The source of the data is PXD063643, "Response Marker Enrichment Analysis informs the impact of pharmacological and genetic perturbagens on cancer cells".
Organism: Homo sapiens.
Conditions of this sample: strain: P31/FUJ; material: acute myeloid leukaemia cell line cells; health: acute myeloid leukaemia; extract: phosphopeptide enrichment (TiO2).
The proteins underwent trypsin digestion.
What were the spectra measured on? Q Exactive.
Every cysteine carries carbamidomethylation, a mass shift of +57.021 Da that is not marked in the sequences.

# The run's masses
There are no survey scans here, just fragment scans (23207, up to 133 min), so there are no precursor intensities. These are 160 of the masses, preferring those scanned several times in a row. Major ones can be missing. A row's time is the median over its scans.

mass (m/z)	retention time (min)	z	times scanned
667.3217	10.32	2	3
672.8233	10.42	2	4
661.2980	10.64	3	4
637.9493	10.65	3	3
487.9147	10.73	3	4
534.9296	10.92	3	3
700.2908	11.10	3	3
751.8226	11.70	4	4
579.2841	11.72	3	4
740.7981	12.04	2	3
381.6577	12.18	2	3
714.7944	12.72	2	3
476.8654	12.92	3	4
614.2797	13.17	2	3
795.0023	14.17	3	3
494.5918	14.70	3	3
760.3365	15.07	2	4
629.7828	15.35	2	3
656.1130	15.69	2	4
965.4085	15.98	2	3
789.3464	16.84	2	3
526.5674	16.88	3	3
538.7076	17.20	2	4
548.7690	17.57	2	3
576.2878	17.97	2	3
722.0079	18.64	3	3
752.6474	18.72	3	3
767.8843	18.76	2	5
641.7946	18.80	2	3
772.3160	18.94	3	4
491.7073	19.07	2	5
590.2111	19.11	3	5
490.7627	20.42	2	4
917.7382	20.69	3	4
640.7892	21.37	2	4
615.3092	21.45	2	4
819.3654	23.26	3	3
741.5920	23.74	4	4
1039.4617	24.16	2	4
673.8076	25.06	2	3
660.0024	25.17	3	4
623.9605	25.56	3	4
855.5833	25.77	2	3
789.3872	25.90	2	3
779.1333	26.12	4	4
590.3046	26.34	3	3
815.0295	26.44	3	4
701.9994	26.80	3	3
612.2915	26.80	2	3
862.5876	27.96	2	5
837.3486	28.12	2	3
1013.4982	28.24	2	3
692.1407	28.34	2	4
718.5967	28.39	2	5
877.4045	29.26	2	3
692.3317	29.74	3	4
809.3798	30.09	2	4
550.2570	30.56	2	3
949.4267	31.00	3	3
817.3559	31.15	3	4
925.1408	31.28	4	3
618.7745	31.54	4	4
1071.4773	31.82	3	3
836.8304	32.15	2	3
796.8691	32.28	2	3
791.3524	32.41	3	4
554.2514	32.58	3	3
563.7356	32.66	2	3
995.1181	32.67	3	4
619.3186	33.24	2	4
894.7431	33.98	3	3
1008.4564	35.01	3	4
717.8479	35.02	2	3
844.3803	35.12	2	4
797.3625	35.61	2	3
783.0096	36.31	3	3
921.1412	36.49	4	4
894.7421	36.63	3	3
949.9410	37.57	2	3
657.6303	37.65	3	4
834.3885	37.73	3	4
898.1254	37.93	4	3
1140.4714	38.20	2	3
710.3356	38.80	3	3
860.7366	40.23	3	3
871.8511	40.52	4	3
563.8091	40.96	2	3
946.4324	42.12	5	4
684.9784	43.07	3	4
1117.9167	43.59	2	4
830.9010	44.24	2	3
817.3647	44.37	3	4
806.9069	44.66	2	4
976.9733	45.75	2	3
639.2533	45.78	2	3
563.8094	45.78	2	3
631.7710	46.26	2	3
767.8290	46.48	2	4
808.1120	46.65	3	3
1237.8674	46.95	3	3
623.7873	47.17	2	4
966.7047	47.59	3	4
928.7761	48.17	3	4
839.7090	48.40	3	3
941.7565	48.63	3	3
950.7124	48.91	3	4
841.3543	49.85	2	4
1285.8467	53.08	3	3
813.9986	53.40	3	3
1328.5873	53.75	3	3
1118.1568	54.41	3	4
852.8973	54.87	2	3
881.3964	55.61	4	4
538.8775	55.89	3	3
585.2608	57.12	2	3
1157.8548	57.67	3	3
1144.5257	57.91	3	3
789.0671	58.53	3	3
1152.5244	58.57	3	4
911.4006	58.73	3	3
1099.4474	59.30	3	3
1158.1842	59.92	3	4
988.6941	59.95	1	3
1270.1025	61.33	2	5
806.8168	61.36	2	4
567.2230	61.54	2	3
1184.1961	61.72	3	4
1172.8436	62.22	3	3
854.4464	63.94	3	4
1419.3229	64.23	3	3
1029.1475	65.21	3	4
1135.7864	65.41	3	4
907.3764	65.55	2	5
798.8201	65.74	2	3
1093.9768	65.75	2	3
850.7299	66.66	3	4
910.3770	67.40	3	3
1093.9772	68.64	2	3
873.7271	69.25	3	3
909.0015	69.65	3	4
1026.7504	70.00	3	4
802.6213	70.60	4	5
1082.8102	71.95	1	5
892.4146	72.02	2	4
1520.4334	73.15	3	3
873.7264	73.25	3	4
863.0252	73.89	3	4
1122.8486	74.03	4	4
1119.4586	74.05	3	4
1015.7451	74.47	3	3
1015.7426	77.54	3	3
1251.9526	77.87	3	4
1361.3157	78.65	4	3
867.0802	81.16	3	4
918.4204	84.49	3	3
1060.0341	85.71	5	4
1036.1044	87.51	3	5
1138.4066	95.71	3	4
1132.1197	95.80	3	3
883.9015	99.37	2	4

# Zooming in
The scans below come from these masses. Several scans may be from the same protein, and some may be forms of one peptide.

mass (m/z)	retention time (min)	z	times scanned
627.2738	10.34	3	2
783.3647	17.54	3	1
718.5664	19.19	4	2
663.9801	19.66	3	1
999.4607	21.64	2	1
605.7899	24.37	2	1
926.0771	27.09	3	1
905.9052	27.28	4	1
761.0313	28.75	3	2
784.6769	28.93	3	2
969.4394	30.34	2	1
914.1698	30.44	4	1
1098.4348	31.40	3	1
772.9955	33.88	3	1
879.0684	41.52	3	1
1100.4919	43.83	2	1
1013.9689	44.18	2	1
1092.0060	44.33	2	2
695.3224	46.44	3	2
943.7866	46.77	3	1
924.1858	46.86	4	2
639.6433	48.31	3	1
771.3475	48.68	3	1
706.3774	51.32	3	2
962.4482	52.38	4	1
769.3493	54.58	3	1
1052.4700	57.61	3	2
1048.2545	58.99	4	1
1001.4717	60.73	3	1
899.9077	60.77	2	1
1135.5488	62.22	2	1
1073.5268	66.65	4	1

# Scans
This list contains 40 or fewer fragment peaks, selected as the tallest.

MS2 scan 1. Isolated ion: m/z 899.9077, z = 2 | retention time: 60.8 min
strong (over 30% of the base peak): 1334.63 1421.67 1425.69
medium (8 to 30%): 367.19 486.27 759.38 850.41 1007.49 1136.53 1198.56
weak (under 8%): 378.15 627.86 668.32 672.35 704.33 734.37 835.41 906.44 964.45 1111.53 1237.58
Match: S[Phospho]PLSPTETFSWPDVR 98%
From: Pleckstrin homology domain-containing family G member 3 (PLEKHG3, A1L390)
Assignments: 367.19 (b4-98) | 486.27 (y4) | 672.35 (y5) | 759.38 (y6) | 906.44 (y7) | 1007.49 (y8) | 1136.53 (y9) | 1237.58 (y10) | 1334.63 (y11) | 1421.67 (y12)

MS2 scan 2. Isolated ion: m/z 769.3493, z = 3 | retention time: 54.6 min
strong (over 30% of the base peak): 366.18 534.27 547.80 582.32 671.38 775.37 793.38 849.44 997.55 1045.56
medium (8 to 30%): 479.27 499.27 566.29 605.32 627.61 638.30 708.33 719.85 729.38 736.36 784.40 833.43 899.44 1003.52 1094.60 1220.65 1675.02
Match: IDHLSSS[Phospho]APGS[Phospho]PPDLLESVPK 55%; alternatively IDHLSS[Phospho]SAPGS[Phospho]PPDLLESVPK 30%; alternatively something unlisted 15%
From: Roquin-1 (RC3H1, Q5TC82)
Assignments for the leading candidate: 366.18 (b3) | 479.27 (b4) | 499.27 (y9^2+) | 547.80 (y10^2+) | 566.29 (b5) | 582.32 (y11-98^2+) | 708.33 (y13^2+) | 793.38 (b8-98) | 997.55 (y9) | 1094.60 (y10) | 1220.65 (y12-98)

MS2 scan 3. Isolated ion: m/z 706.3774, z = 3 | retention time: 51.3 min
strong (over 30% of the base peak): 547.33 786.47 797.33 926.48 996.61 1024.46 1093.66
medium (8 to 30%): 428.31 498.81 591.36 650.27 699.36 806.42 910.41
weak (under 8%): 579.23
Match: RSS[Phospho]PAAFINPPIGTVTPALK 70%; alternatively RS[Phospho]SPAAFINPPIGTVTPALK 15%
From: Polymerase delta-interacting protein 3 (POLDIP3, Q9BY77)
Assignments for the leading candidate: 498.81 (y10^2+) | 547.33 (y11^2+) | 579.23 (b5) | 650.27 (b6) | 699.36 (b7-98) | 786.47 (y8) | 797.33 (b7) | 910.41 (b8) | 926.48 (b9-98) | 996.61 (y10) | 1024.46 (b9) | 1093.66 (y11)

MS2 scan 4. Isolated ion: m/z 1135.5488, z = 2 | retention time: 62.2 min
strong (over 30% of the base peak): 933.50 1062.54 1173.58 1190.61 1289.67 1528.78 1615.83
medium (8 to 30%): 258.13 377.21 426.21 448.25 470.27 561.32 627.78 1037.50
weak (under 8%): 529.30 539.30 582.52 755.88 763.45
Match: SVAEGLSGS[Phospho]LVQEPFQLATEK 80%; alternatively SVAEGLS[Phospho]GSLVQEPFQLATEK 10%
From: Targeting protein for Xklp2 (TPX2, Q9ULW0)
Assignments for the leading candidate: 448.25 (y4) | 561.32 (y5) | 933.50 (y8) | 1062.54 (y9) | 1173.58 (y10-17) | 1190.61 (y10) | 1289.67 (y11) | 1528.78 (y14-98) | 1615.83 (y15-98)

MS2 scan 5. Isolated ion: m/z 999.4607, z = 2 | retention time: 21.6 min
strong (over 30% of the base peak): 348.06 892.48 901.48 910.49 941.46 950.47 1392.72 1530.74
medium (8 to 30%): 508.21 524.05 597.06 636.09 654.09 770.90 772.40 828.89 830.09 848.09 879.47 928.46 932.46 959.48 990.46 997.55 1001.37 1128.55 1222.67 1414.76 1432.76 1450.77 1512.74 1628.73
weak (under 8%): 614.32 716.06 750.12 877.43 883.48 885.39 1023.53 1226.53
Match: SGPKPFSAPKPQTS[Phospho]PS[Phospho]PK 85%; alternatively something unlisted 15%
From: Adenylyl cyclase-associated protein 1 (CAP1, Q01518)
Assignments: 508.21 (y4) | 614.32 (b6) | 772.40 (b8) | 828.89 (b16-98^2+) | 877.43 (b17-98^2+) | 950.47 (precursor-98^2+) | 990.46 (precursor-18^2+) | 997.55 (b10) | 1001.37 (y8) | 1128.55 (y10-98) | 1222.67 (b12) | 1226.53 (y10) | 1392.72 (b14-98) | 1530.74 (y14-98) | 1628.73 (y14)

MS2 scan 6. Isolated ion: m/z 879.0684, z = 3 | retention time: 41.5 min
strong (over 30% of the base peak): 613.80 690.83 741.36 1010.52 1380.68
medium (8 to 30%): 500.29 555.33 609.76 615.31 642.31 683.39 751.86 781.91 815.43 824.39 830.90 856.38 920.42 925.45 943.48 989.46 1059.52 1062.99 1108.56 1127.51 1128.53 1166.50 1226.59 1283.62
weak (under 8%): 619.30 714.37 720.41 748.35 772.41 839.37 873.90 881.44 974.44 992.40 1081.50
Match: SNS[Phospho]IDGSNVTVTPGPGEQTVDVEPR 30%; alternatively SNSIDGS[Phospho]NVTVTPGPGEQTVDVEPR 30%; alternatively S[Phospho]NSIDGSNVTVTPGPGEQTVDVEPR 25%; alternatively something unlisted 15%
From: Transcriptional-regulating factor 1 (TRERF1, Q96PN7)
Assignments for the leading candidate: 500.29 (y4) | 613.80 (y11^2+) | 615.31 (y5) | 642.31 (y12^2+) | 690.83 (y13^2+) | 714.37 (y6) | 741.36 (y14^2+) | 815.43 (y7) | 856.38 (b9-98) | 943.48 (y8) | 1226.59 (y11) | 1283.62 (y12) | 1380.68 (y13)

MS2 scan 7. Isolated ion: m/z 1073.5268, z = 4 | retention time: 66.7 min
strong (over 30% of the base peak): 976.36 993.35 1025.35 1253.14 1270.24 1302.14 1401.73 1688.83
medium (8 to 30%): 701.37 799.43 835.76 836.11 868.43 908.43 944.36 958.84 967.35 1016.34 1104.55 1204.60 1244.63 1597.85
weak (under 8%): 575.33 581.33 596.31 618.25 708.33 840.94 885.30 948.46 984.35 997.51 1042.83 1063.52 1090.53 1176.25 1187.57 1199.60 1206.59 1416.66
Match: DGVLTLANNVT[Phospho]PAKDVPPLSETEAT[Phospho]PVPIKDMEIAQTQK 30%; alternatively DGVLT[Phospho]LANNVTPAKDVPPLSETEAT[Phospho]PVPIKDMEIAQTQK 10%; alternatively DGVLTLANNVT[Phospho]PAKDVPPLS[Phospho]ETEATPVPIKDMEIAQTQK 10%; alternatively DGVLTLANNVT[Phospho]PAKDVPPLSET[Phospho]EATPVPIKDMEIAQTQK 5%; alternatively something unlisted 45%
From: Microtubule-associated protein 4 (MAP4, P27816), if the peptide is right
Assignments for the leading candidate: 581.33 (b6-18) | 596.31 (y10^2+) | 701.37 (y12^2+) | 799.43 (y14^2+) | 840.94 (y15-98^2+) | 868.43 (y23^3+) | 1063.52 (y9) | 1253.14 (y23-98^2+) | 1302.14 (y23^2+) | 1401.73 (y12) | 1597.85 (y14) | 1688.83 (b16)

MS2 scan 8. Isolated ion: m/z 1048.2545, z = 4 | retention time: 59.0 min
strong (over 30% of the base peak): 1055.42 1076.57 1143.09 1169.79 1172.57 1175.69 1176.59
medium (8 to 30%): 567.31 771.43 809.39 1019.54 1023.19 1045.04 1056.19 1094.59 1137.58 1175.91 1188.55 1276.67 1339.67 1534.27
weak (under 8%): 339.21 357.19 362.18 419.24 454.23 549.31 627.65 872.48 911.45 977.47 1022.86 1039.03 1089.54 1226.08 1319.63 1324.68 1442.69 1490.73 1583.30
Match: TVSS[Phospho]PIPYTPSPS[Phospho]SSRPISPGLSYASHTVGFTPPTSLTR 25%; alternatively T[Phospho]VSSPIPYTPSPSSSRPIS[Phospho]PGLSYASHTVGFTPPTSLTR 20%; alternatively TVSSPIPYT[Phospho]PSPS[Phospho]SSRPISPGLSYASHTVGFTPPTSLTR 5%; alternatively TVS[Phospho]SPIPYTPSPS[Phospho]SSRPISPGLSYASHTVGFTPPTSLTR 5%; alternatively something unlisted 45%
From: Coiled-coil domain-containing protein 6 (CCDC6, Q16204), if the peptide is right
Assignments for the leading candidate: 454.23 (b5-98) | 567.31 (b6-98) | 771.43 (y7) | 872.48 (y8) | 911.45 (y17^2+) | 1019.54 (y9) | 1045.04 (y20^2+) | 1076.57 (y10) | 1175.91 (y33^3+) | 1276.67 (y12) | 1490.73 (y28^2+) | 1534.27 (y29^2+)

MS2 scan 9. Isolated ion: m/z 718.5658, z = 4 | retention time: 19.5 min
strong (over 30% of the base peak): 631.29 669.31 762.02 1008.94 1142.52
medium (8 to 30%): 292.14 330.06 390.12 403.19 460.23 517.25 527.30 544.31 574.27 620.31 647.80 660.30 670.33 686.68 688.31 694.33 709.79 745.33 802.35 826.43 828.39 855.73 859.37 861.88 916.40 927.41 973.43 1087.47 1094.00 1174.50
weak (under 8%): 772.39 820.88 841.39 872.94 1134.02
Match: AHT[Phospho]PTPGIYMGRPTHSGGGGGGGGGGGGGGGGR 98%
From: Transformer-2 protein homolog alpha (TRA2A, Q13595)
Assignments: 292.14 (b3-98) | 390.12 (b3) | 460.23 (y6) | 517.25 (y7) | 574.27 (y8) | 631.29 (y9) | 688.31 (y10) | 745.33 (y11) | 762.02 (y28^3+) | 802.35 (y12) | 859.37 (y13) | 861.88 (y23^2+) | 916.40 (y14) | 927.41 (y24^2+) | 973.43 (y15) | 1008.94 (y25^2+) | 1087.47 (y17) | 1094.00 (y27^2+) | 1134.02 (y28-17^2+) | 1142.52 (y28^2+) | 1174.50 (y18)

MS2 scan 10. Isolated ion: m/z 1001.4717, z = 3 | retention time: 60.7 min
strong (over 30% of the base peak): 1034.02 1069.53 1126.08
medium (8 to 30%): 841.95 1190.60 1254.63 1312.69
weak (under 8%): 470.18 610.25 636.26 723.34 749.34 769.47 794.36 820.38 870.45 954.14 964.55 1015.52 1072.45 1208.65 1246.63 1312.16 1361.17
Match: TT[Phospho]PDQELAPASEPVWERPWSVEEIR 75%; alternatively T[Phospho]TPDQELAPASEPVWERPWSVEEIR 15%
From: WASH complex subunit 2A (WASHC2A, Q641Q2)
Assignments for the leading candidate: 1015.52 (y8) | 1034.02 (y17^2+) | 1069.53 (y18^2+) | 1126.08 (y19^2+) | 1190.60 (y20^2+) | 1254.63 (y21^2+)

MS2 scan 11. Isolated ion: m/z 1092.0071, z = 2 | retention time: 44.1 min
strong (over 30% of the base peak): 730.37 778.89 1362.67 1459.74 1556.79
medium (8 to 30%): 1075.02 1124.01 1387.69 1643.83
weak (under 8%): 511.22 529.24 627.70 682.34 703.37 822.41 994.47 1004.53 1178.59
Match: AGS[Phospho]PFSPPPSSSSLTGEAAISR 90%
From: PDZ and LIM domain protein 2 (PDLIM2, Q96JY6)
Assignments: 529.24 (b6-98) | 703.37 (y7) | 730.37 (y15^2+) | 778.89 (y16^2+) | 822.41 (y17^2+) | 994.47 (b11-98) | 1004.53 (y10) | 1178.59 (y12) | 1362.67 (y14) | 1459.74 (y15) | 1556.79 (y16) | 1643.83 (y17)

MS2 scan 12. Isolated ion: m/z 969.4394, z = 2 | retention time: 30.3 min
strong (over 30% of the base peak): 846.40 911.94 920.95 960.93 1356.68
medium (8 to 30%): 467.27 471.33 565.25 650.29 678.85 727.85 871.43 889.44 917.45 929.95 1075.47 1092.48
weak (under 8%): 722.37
Match: EERS[Phospho]PQTLAPVGEDAMK 80%; alternatively EERSPQT[Phospho]LAPVGEDAMK 10%
From: Symplekin (SYMPK, Q92797)
Assignments for the leading candidate: 650.29 (y6) | 678.85 (y13^2+) | 846.40 (y8) | 917.45 (y9) | 960.93 (precursor-17^2+) | 1075.47 (b9-17) | 1092.48 (b9) | 1356.68 (y13)

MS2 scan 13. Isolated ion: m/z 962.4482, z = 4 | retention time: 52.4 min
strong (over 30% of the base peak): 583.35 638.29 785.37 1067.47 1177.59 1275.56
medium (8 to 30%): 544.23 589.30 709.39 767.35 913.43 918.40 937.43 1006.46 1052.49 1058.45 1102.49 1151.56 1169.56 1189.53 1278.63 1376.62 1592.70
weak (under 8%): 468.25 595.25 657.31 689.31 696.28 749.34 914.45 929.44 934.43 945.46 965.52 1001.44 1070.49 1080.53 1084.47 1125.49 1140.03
Match: TDTPPSSVPTSVISTPSTEEIQSETPGDAQGS[Phospho]PPELK 90%
From: Chromatin assembly factor 1 subunit B (CHAF1B, Q13112)
Assignments: 468.25 (internal-PPSSV) | 544.23 (internal-PSTEE) | 583.35 (y5) | 589.30 (y12-98^2+) | 638.29 (y12^2+) | 657.31 (internal-PSTEEI) | 709.39 (y7-98) | 767.35 (b8-18) | 785.37 (b8) | 918.40 (y8-17) | 1006.46 (y9) | 1052.49 (b11-18) | 1070.49 (b11) | 1080.53 (y11-98) | 1140.03 (y22-98^2+) | 1151.56 (b12-18) | 1169.56 (b12) | 1177.59 (y12-98) | 1275.56 (y12) | 1278.63 (y13-98) | 1376.62 (y13) | 1592.70 (y15)

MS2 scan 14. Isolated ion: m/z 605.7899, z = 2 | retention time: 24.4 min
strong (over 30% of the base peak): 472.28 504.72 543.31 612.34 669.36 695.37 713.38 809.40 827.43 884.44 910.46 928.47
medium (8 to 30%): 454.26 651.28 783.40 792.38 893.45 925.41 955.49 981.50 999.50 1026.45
Match: LATNTS[Phospho]APDLK 90%; alternatively LATNT[Phospho]SAPDLK 5%
From: Microtubule-associated protein 4 (MAP4, P27816)
Assignments for the leading candidate: 454.26 (y4-18) | 472.28 (y4) | 504.72 (y9-18^2+) | 543.31 (y5) | 612.34 (y6-98) | 713.38 (y7-98) | 827.43 (y8-98) | 925.41 (y8) | 928.47 (y9-98) | 999.50 (y10-98) | 1026.45 (y9)

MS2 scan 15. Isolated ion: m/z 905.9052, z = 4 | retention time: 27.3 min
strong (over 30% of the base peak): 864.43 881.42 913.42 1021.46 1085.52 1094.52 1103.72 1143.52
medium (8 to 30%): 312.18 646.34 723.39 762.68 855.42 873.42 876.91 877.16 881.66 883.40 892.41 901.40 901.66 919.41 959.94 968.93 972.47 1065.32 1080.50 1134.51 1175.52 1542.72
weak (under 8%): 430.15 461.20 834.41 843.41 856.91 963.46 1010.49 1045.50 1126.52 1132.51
Match: KS[Phospho]SFNVSDVARPEAAGSPPEEGGCTEGTPAKDHR 20%; alternatively KSS[Phospho]FNVSDVARPEAAGSPPEEGGCTEGTPAKDHR 20%; alternatively KSSFNVS[Phospho]DVARPEAAGSPPEEGGCTEGTPAKDHR 15%; alternatively something unlisted 45%
From: Rho GTPase-activating protein 45 (ARHGAP45, Q92619), if the peptide is right
Assignments for the leading candidate: 312.18 (y2) | 723.39 (y6) | 864.43 (y8-17) | 883.40 (b17-18^2+) | 892.41 (b17^2+) | 901.40 (precursor-18^4+) | 901.66 (precursor-17^4+) | 919.41 (y17^2+) | 1094.52 (y10-17) | 1175.52 (b23^2+)

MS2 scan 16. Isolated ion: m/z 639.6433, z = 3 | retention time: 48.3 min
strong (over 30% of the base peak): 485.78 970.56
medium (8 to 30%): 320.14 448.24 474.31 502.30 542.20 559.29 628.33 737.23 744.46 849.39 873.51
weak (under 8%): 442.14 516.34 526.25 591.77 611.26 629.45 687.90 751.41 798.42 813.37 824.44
Match: T[Phospho]PS[Phospho]PPPPIPEDIALGKK 90%
From: Zinc finger CCCH domain-containing protein 13 (ZC3H13, Q5T200)
Assignments: 485.78 (y9^2+) | 502.30 (internal-PPPPI) | 516.34 (y5) | 526.25 (internal-PEDIA) | 542.20 (b5-98) | 687.90 (y13^2+) | 737.23 (b6) | 744.46 (y7) | 849.39 (b8-98) | 873.51 (y8) | 970.56 (y9)

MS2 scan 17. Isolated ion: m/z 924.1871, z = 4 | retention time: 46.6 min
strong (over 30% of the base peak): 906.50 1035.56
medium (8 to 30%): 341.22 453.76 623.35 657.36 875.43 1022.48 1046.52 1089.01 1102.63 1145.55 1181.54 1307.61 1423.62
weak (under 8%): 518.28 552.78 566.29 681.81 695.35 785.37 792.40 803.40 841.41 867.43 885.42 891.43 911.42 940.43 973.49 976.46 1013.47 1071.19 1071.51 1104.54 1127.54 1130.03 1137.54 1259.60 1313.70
Match: EAPSPLM[Oxidation]IHSPQMSQFQSLTHQS[Phospho]PPQQNVQPK 45%; alternatively EAPSPLM[Oxidation]IHSPQMSQFQSLT[Phospho]HQSPPQQNVQPK 5%; alternatively something unlisted 50%
From: Bromodomain-containing protein 4 (BRD4, O60885), if the peptide is right
Assignments for the leading candidate: 518.28 (y9^2+) | 695.35 (internal-PLM[Oxidation]IHS) | 841.41 (y14^2+) | 940.43 (y16-17^2+) | 973.49 (y17-98^2+) | 1013.47 (y17-18^2+) | 1022.48 (y17^2+) | 1035.56 (y9) | 1071.51 (y27^3+) | 1130.03 (y19^2+) | 1259.60 (y21^2+)

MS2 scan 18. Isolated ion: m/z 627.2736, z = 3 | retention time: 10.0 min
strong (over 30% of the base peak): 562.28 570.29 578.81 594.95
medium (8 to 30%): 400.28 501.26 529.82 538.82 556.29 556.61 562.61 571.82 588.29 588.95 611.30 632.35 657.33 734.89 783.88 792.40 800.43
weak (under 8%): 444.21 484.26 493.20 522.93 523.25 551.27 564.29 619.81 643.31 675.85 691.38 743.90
Match: no peptide assigned

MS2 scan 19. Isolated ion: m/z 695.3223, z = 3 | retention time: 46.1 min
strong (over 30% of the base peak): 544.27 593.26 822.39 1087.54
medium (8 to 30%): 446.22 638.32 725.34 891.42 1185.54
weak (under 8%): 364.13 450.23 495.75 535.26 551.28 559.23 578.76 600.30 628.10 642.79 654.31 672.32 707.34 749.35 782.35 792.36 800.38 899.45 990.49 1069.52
Match: DALGDSLQVPVS[Phospho]PSSTTSSR 99%
From: PALM2-AKAP2 fusion protein (PALM2AKAP2, Q9Y2D5)
Assignments: 446.22 (y9-98^2+) | 450.23 (y4) | 495.75 (y10-98^2+) | 544.27 (y11-98^2+) | 551.28 (y5) | 559.23 (b6) | 593.26 (y11^2+) | 638.32 (y6) | 642.79 (y12^2+) | 654.31 (b7-18) | 672.32 (b7) | 707.34 (y7-18) | 725.34 (y7) | 782.35 (b8-18) | 800.38 (b8) | 822.39 (y8) | 891.42 (y9-98) | 899.45 (b9) | 990.49 (y10-98) | 1087.54 (y11-98)

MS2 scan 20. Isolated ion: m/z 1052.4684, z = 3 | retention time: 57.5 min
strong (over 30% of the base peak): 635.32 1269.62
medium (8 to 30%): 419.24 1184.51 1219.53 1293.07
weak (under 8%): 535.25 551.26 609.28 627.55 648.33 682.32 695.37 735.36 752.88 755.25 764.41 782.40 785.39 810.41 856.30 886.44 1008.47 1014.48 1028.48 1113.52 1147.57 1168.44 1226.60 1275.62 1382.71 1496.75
Match: ASALLFSS[Phospho]DEEDQWNIPASQTHLASDSR 50%; alternatively ASALLFS[Phospho]SDEEDQWNIPASQTHLASDSR 25%; alternatively AS[Phospho]ALLFSSDEEDQWNIPASQTHLASDSR 15%
From: WASH complex subunit 2A (WASHC2A, Q641Q2) (or a close relative)
Assignments for the leading candidate: 535.25 (y5) | 551.26 (y10^2+) | 635.32 (y12^2+) | 648.33 (y6) | 785.39 (y7) | 886.44 (y8) | 1014.48 (y9) | 1184.51 (y21-98^2+) | 1269.62 (y12) | 1382.71 (y13) | 1496.75 (y14)

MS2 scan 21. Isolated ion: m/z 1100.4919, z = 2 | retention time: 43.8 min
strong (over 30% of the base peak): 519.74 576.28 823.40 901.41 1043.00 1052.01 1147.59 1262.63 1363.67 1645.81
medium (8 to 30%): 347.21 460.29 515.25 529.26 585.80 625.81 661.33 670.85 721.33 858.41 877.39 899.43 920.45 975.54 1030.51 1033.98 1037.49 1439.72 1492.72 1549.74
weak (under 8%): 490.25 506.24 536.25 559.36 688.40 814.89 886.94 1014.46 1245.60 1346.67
Match: S[Phospho]QATSPGQTN[Deamidated]GDSSLEVLATR 90%
From: PDZ and LIM domain protein 2 (PDLIM2, Q96JY6)
Assignments: 347.21 (y3) | 460.29 (y4) | 559.36 (y5) | 688.40 (y6) | 814.89 (y16-17^2+) | 823.40 (y16^2+) | 858.41 (y17-17^2+) | 975.54 (y9) | 1147.59 (y11) | 1245.60 (y12-17) | 1262.63 (y12) | 1346.67 (y13-17) | 1363.67 (y13) | 1645.81 (y16)

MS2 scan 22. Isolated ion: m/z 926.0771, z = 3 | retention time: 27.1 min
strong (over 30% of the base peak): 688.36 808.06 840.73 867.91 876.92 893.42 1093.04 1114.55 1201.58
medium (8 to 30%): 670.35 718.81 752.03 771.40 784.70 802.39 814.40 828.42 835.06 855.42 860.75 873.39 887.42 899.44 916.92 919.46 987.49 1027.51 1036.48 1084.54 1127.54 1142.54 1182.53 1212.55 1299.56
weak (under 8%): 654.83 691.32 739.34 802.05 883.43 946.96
Match: SAPAS[Phospho]PNHAGVLSAHSSGAQT[Phospho]PESLSR 65%; alternatively S[Phospho]APASPNHAGVLSAHSSGAQT[Phospho]PESLSR 20%; alternatively something unlisted 15%
From: Forkhead box protein K2 (FOXK2, Q01167)
Assignments for the leading candidate: 670.35 (y6-18) | 688.36 (y6) | 718.81 (y13^2+) | 739.34 (b15^2+) | 771.40 (y7-98) | 873.39 (y25^3+) | 883.43 (y18-98^2+) | 893.42 (precursor-98^3+) | 899.44 (y8-98) | 987.49 (y20-98^2+) | 1027.51 (y10-98) | 1036.48 (y20^2+) | 1084.54 (b12-98) | 1093.04 (y22-98^2+) | 1114.55 (y11-98) | 1182.53 (b12) | 1201.58 (y12-98) | 1212.55 (y11) | 1299.56 (y12)

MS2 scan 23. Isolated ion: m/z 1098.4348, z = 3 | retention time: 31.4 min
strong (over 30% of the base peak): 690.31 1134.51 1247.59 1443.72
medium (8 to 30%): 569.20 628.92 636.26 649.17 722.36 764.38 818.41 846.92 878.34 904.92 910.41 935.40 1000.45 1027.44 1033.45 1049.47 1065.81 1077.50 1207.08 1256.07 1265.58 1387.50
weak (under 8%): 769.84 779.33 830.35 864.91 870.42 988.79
Match: SHMS[Phospho]GS[Phospho]PGPGGSNTAPST[Phospho]PVIGGSDKPGMEEK 25%; alternatively S[Phospho]HMSGS[Phospho]PGPGGSNTAPST[Phospho]PVIGGSDKPGMEEK 25%; alternatively SHMS[Phospho]GS[Phospho]PGPGGSNTAPS[Phospho]TPVIGGSDKPGMEEK 5%; alternatively SHMSGS[Phospho]PGPGGS[Phospho]NTAPST[Phospho]PVIGGSDKPGMEEK 5%; alternatively something unlisted 40%
From: Extended synaptotagmin-2 (ESYT2, A0FGR8), if the peptide is right
Assignments for the leading candidate: 649.17 (b6-98) | 690.31 (y6) | 722.36 (y14^2+) | 818.41 (y7) | 904.92 (y17^2+) | 1077.50 (y10) | 1134.51 (y11) | 1247.59 (y12) | 1265.58 (y26-17^2+) | 1387.50 (b15-98) | 1443.72 (y14)

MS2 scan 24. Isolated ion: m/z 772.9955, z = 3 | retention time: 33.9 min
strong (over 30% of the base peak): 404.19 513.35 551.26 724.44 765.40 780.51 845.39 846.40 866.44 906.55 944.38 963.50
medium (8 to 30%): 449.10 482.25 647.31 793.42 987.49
Match: SS[Phospho]PSHSTTSGETDPTTIFPCK 35%; alternatively S[Phospho]SPSHSTTSGETDPTTIFPCK 10%; alternatively SSPSHS[Phospho]TTSGETDPTTIFPCK 10%; alternatively SSPS[Phospho]HSTTSGETDPTTIFPCK 10%; alternatively something unlisted 35%
From: Transcriptional-regulating factor 1 (TRERF1, Q96PN7), if the peptide is right
Assignments for the leading candidate: 404.19 (y3) | 482.25 (y8^2+) | 551.26 (y4) | 765.40 (y6) | 866.44 (y7) | 963.50 (y8)

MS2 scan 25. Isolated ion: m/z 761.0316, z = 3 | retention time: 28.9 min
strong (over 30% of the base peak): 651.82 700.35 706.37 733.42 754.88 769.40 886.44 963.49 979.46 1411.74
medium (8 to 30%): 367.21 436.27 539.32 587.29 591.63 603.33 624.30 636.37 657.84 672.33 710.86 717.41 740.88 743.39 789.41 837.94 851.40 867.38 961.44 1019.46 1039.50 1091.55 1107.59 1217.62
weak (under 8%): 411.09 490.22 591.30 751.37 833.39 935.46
Match: LQQQHSEQPPLQPS[Phospho]PVMTR 90%
From: Torsin-1A-interacting protein 1 (TOR1AIP1, Q5JTV8)
Assignments: 587.29 (b10^2+) | 603.33 (y5) | 651.82 (y11^2+) | 769.40 (y7-98) | 833.39 (b7-18) | 851.40 (b7) | 867.38 (y7) | 961.44 (b8-18) | 979.46 (b8) | 1107.59 (y10-98)

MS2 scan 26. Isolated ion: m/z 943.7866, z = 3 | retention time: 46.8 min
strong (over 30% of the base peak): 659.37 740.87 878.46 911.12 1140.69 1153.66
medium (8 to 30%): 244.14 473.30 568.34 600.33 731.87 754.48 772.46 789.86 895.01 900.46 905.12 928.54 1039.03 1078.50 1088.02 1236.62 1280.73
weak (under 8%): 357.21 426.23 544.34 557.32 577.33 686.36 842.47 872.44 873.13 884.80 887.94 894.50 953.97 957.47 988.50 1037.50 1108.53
Match: KDLSLGLDDS[Phospho]RTNT[Phospho]PQGVLPSSQLK 50%; alternatively KDLSLGLDDSRT[Phospho]NT[Phospho]PQGVLPSSQLK 25%; alternatively KDLSLGLDDS[Phospho]RT[Phospho]NTPQGVLPSSQLK 10%
From: Cyclin-dependent kinase 13 (CDK13, Q14004)
Assignments for the leading candidate: 357.21 (b3) | 426.23 (b4-18) | 557.32 (b5) | 577.33 (y11^2+) | 659.37 (y6) | 772.46 (y7) | 789.86 (b14-98^2+) | 842.47 (b8) | 887.94 (y16-98^2+) | 911.12 (precursor-98^3+) | 928.54 (y9) | 957.47 (b9) | 1088.02 (y20-98^2+) | 1153.66 (y11)

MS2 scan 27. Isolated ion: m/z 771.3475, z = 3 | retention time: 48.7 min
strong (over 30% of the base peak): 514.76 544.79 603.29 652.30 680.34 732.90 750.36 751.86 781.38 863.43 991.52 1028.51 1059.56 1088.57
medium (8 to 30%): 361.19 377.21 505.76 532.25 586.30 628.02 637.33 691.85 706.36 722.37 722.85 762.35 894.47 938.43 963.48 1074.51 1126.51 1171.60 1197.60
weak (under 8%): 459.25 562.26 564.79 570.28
Match: HSSGSLT[Phospho]PPVT[Phospho]PPITPSSSFR 65%; alternatively HSSGS[Phospho]LTPPVT[Phospho]PPITPSSSFR 10%; alternatively HS[Phospho]SGSLTPPVT[Phospho]PPITPSSSFR 5%; alternatively HSS[Phospho]GSLTPPVT[Phospho]PPITPSSSFR 5%
From: Juxtaposed with another zinc finger protein 1 (JAZF1, Q86VZ6)
Assignments for the leading candidate: 544.79 (y10^2+) | 586.30 (y11-98^2+) | 652.30 (b7-98) | 680.34 (y6) | 732.90 (y14-98^2+) | 781.38 (y7) | 894.47 (y8) | 991.52 (y9) | 1088.57 (y10) | 1126.51 (b11-98) | 1171.60 (y11-98)

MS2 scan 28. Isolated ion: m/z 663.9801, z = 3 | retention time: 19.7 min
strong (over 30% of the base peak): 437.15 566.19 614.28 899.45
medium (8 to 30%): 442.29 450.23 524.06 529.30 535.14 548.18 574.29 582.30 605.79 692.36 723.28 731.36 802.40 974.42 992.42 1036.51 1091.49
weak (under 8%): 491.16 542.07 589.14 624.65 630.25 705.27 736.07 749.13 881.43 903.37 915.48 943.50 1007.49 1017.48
Match: RSSQPS[Phospho]PTAVPASDSPPTK 40%; alternatively RSS[Phospho]QPSPTAVPASDSPPTK 25%; alternatively RS[Phospho]SQPSPTAVPASDSPPTK 25%
From: MAP7 domain-containing protein 1 (MAP7D1, Q3KQU3)
Assignments for the leading candidate: 450.23 (y9^2+) | 529.30 (y5) | 705.27 (b6-18) | 723.28 (b6) | 731.36 (y7) | 802.40 (y8) | 881.43 (y9-18) | 899.45 (y9) | 903.37 (b8-18) | 974.42 (b9-18) | 992.42 (b9) | 1091.49 (b10)

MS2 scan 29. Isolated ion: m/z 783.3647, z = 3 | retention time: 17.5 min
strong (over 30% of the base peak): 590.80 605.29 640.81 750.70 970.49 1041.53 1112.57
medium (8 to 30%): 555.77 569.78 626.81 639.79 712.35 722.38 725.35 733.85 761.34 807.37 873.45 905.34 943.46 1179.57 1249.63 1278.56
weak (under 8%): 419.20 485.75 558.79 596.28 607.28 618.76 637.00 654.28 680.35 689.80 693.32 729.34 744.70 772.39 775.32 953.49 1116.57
Match: GSES[Phospho]PRPNPPHAAPTGSQEPVR 65%; alternatively GS[Phospho]ESPRPNPPHAAPTGSQEPVR 25%
From: TBC1 domain family member 1 (TBC1D1, Q86TI0)
Assignments for the leading candidate: 485.75 (y9^2+) | 569.78 (b11-98^2+) | 596.28 (b6-98) | 605.29 (b12-98^2+) | 618.76 (b11^2+) | 640.81 (b13-98^2+) | 654.28 (b12^2+) | 689.80 (b13^2+) | 693.32 (b7-98) | 722.38 (y14^2+) | 750.70 (precursor-98^3+) | 772.39 (y7) | 807.37 (b8-98) | 873.45 (y8) | 905.34 (b8) | 970.49 (y9) | 1041.53 (y10) | 1112.57 (y11) | 1249.63 (y12)

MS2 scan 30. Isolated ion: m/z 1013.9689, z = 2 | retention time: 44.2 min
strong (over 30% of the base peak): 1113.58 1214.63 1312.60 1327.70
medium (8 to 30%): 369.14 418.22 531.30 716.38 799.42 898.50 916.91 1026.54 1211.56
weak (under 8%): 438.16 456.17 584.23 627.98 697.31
Match: EEQSQITSQVT[Phospho]GQIGWR 99%
From: AP-2 complex subunit mu (AP2M1, Q96CW1)
Assignments: 369.14 (b3-18) | 418.22 (y3) | 456.17 (b4-18) | 531.30 (y4) | 584.23 (b5-18) | 697.31 (b6-18) | 716.38 (y6) | 799.42 (y7-98) | 898.50 (y8-98) | 1026.54 (y9-98) | 1113.58 (y10-98) | 1211.56 (y10) | 1214.63 (y11-98) | 1312.60 (y11) | 1327.70 (y12-98)

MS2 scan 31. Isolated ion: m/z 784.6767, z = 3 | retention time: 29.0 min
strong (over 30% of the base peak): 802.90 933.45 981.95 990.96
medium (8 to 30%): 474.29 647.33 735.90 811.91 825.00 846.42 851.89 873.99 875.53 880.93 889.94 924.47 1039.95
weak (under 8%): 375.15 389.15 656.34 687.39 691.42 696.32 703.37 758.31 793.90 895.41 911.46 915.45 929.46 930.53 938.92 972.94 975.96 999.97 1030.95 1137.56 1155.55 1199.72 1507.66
Match: SWDSSSPVDRPEPEAAS[Phospho]PTTR 75%; alternatively SWDSSS[Phospho]PVDRPEPEAASPTTR 5%; alternatively SWDSSSPVDRPEPEAASPT[Phospho]TR 5%; alternatively something unlisted 15%
From: Zinc finger C3HC-type protein 1 (ZC3HC1, Q86WB0)
Assignments for the leading candidate: 389.15 (b3) | 647.33 (y12-98^2+) | 696.32 (y12^2+) | 802.90 (y15-98^2+) | 846.42 (y16-98^2+) | 851.89 (y15^2+) | 889.94 (y17-98^2+) | 895.41 (y16^2+) | 911.46 (y9-98) | 933.45 (y18-98^2+) | 938.92 (y17^2+) | 990.96 (y19-98^2+) | 1030.95 (y19-18^2+) | 1039.95 (y19^2+) | 1137.56 (y11-98)

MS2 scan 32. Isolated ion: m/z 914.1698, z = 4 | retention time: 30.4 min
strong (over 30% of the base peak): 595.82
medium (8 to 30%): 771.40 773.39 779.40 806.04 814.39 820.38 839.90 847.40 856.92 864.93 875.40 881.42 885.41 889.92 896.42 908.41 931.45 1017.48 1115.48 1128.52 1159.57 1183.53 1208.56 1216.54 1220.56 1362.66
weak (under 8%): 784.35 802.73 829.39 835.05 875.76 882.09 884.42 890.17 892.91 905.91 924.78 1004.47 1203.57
Match: none found

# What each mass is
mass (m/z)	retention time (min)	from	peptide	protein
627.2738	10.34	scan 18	unassigned	-
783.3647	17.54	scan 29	GSES[Phospho]PRPNPPHAAPTGSQEPVR (site uncertain)	TBC1D1
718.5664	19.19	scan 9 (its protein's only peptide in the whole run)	AHT[Phospho]PTPGIYMGRPTHSGGGGGGGGGGGGGGGGR	TRA2A (rests on one peptide)
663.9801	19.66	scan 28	RSSQPS[Phospho]PTAVPASDSPPTK (site uncertain)	MAP7D1
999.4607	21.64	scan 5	SGPKPFSAPKPQTS[Phospho]PS[Phospho]PK	CAP1
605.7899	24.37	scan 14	LATNTS[Phospho]APDLK (site uncertain)	MAP4
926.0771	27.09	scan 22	SAPAS[Phospho]PNHAGVLSAHSSGAQT[Phospho]PESLSR (site uncertain)	FOXK2
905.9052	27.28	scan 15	KS[Phospho]SFNVSDVARPEAAGSPPEEGGCTEGTPAKDHR (only a guess)	ARHGAP45, if the peptide is right
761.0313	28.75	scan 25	LQQQHSEQPPLQPS[Phospho]PVMTR	TOR1AIP1
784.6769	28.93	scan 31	SWDSSSPVDRPEPEAAS[Phospho]PTTR (site uncertain)	ZC3HC1
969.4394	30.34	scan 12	EERS[Phospho]PQTLAPVGEDAMK (site uncertain)	SYMPK
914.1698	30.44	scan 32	unassigned	-
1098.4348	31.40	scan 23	SHMS[Phospho]GS[Phospho]PGPGGSNTAPST[Phospho]PVIGGSDKPGMEEK (only a guess)	ESYT2, if the peptide is right
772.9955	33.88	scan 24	SS[Phospho]PSHSTTSGETDPTTIFPCK (only a guess)	TRERF1, if the peptide is right
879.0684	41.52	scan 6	SNS[Phospho]IDGSNVTVTPGPGEQTVDVEPR (site uncertain)	TRERF1
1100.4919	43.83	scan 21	S[Phospho]QATSPGQTN[Deamidated]GDSSLEVLATR	PDLIM2
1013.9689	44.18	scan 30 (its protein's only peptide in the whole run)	EEQSQITSQVT[Phospho]GQIGWR	AP2M1 (rests on one peptide)
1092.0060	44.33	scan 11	AGS[Phospho]PFSPPPSSSSLTGEAAISR	PDLIM2
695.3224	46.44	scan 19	DALGDSLQVPVS[Phospho]PSSTTSSR	PALM2AKAP2
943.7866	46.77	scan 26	KDLSLGLDDS[Phospho]RTNT[Phospho]PQGVLPSSQLK (site uncertain)	CDK13
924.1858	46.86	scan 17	EAPSPLM[Oxidation]IHSPQMSQFQSLTHQS[Phospho]PPQQNVQPK (only a guess)	BRD4, if the peptide is right
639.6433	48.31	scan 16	T[Phospho]PS[Phospho]PPPPIPEDIALGKK	ZC3H13
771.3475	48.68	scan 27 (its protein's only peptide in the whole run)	HSSGSLT[Phospho]PPVT[Phospho]PPITPSSSFR (site uncertain)	JAZF1 (rests on one peptide)
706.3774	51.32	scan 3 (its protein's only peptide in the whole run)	RSS[Phospho]PAAFINPPIGTVTPALK (site uncertain)	POLDIP3 (rests on one peptide)
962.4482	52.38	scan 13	TDTPPSSVPTSVISTPSTEEIQSETPGDAQGS[Phospho]PPELK	CHAF1B
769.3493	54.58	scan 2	IDHLSSS[Phospho]APGS[Phospho]PPDLLESVPK (site uncertain)	RC3H1
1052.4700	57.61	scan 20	ASALLFSS[Phospho]DEEDQWNIPASQTHLASDSR (site uncertain)	WASHC2A (or a close relative)
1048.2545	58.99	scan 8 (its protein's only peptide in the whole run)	TVSS[Phospho]PIPYTPSPS[Phospho]SSRPISPGLSYASHTVGFTPPTSLTR (only a guess)	CCDC6, if the peptide is right (rests on one peptide)
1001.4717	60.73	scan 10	TT[Phospho]PDQELAPASEPVWERPWSVEEIR (site uncertain)	WASHC2A
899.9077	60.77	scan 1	S[Phospho]PLSPTETFSWPDVR	PLEKHG3
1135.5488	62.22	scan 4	SVAEGLSGS[Phospho]LVQEPFQLATEK (site uncertain)	TPX2
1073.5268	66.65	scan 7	DGVLTLANNVT[Phospho]PAKDVPPLSETEAT[Phospho]PVPIKDMEIAQTQK (only a guess)	MAP4, if the peptide is right

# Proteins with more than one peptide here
- Scans 10 and 20: 2 peptides of WASH complex subunit 2A (WASHC2A, Q641Q2). These scans cover residues 5-29 and 613-640 of its 1341 residues. 1 of the peptides could also come from a close relative.
- Scans 11 and 21: 2 peptides of PDZ and LIM domain protein 2 (PDLIM2, Q96JY6). These scans cover residues 83-103 and 132-153 of its 352 residues.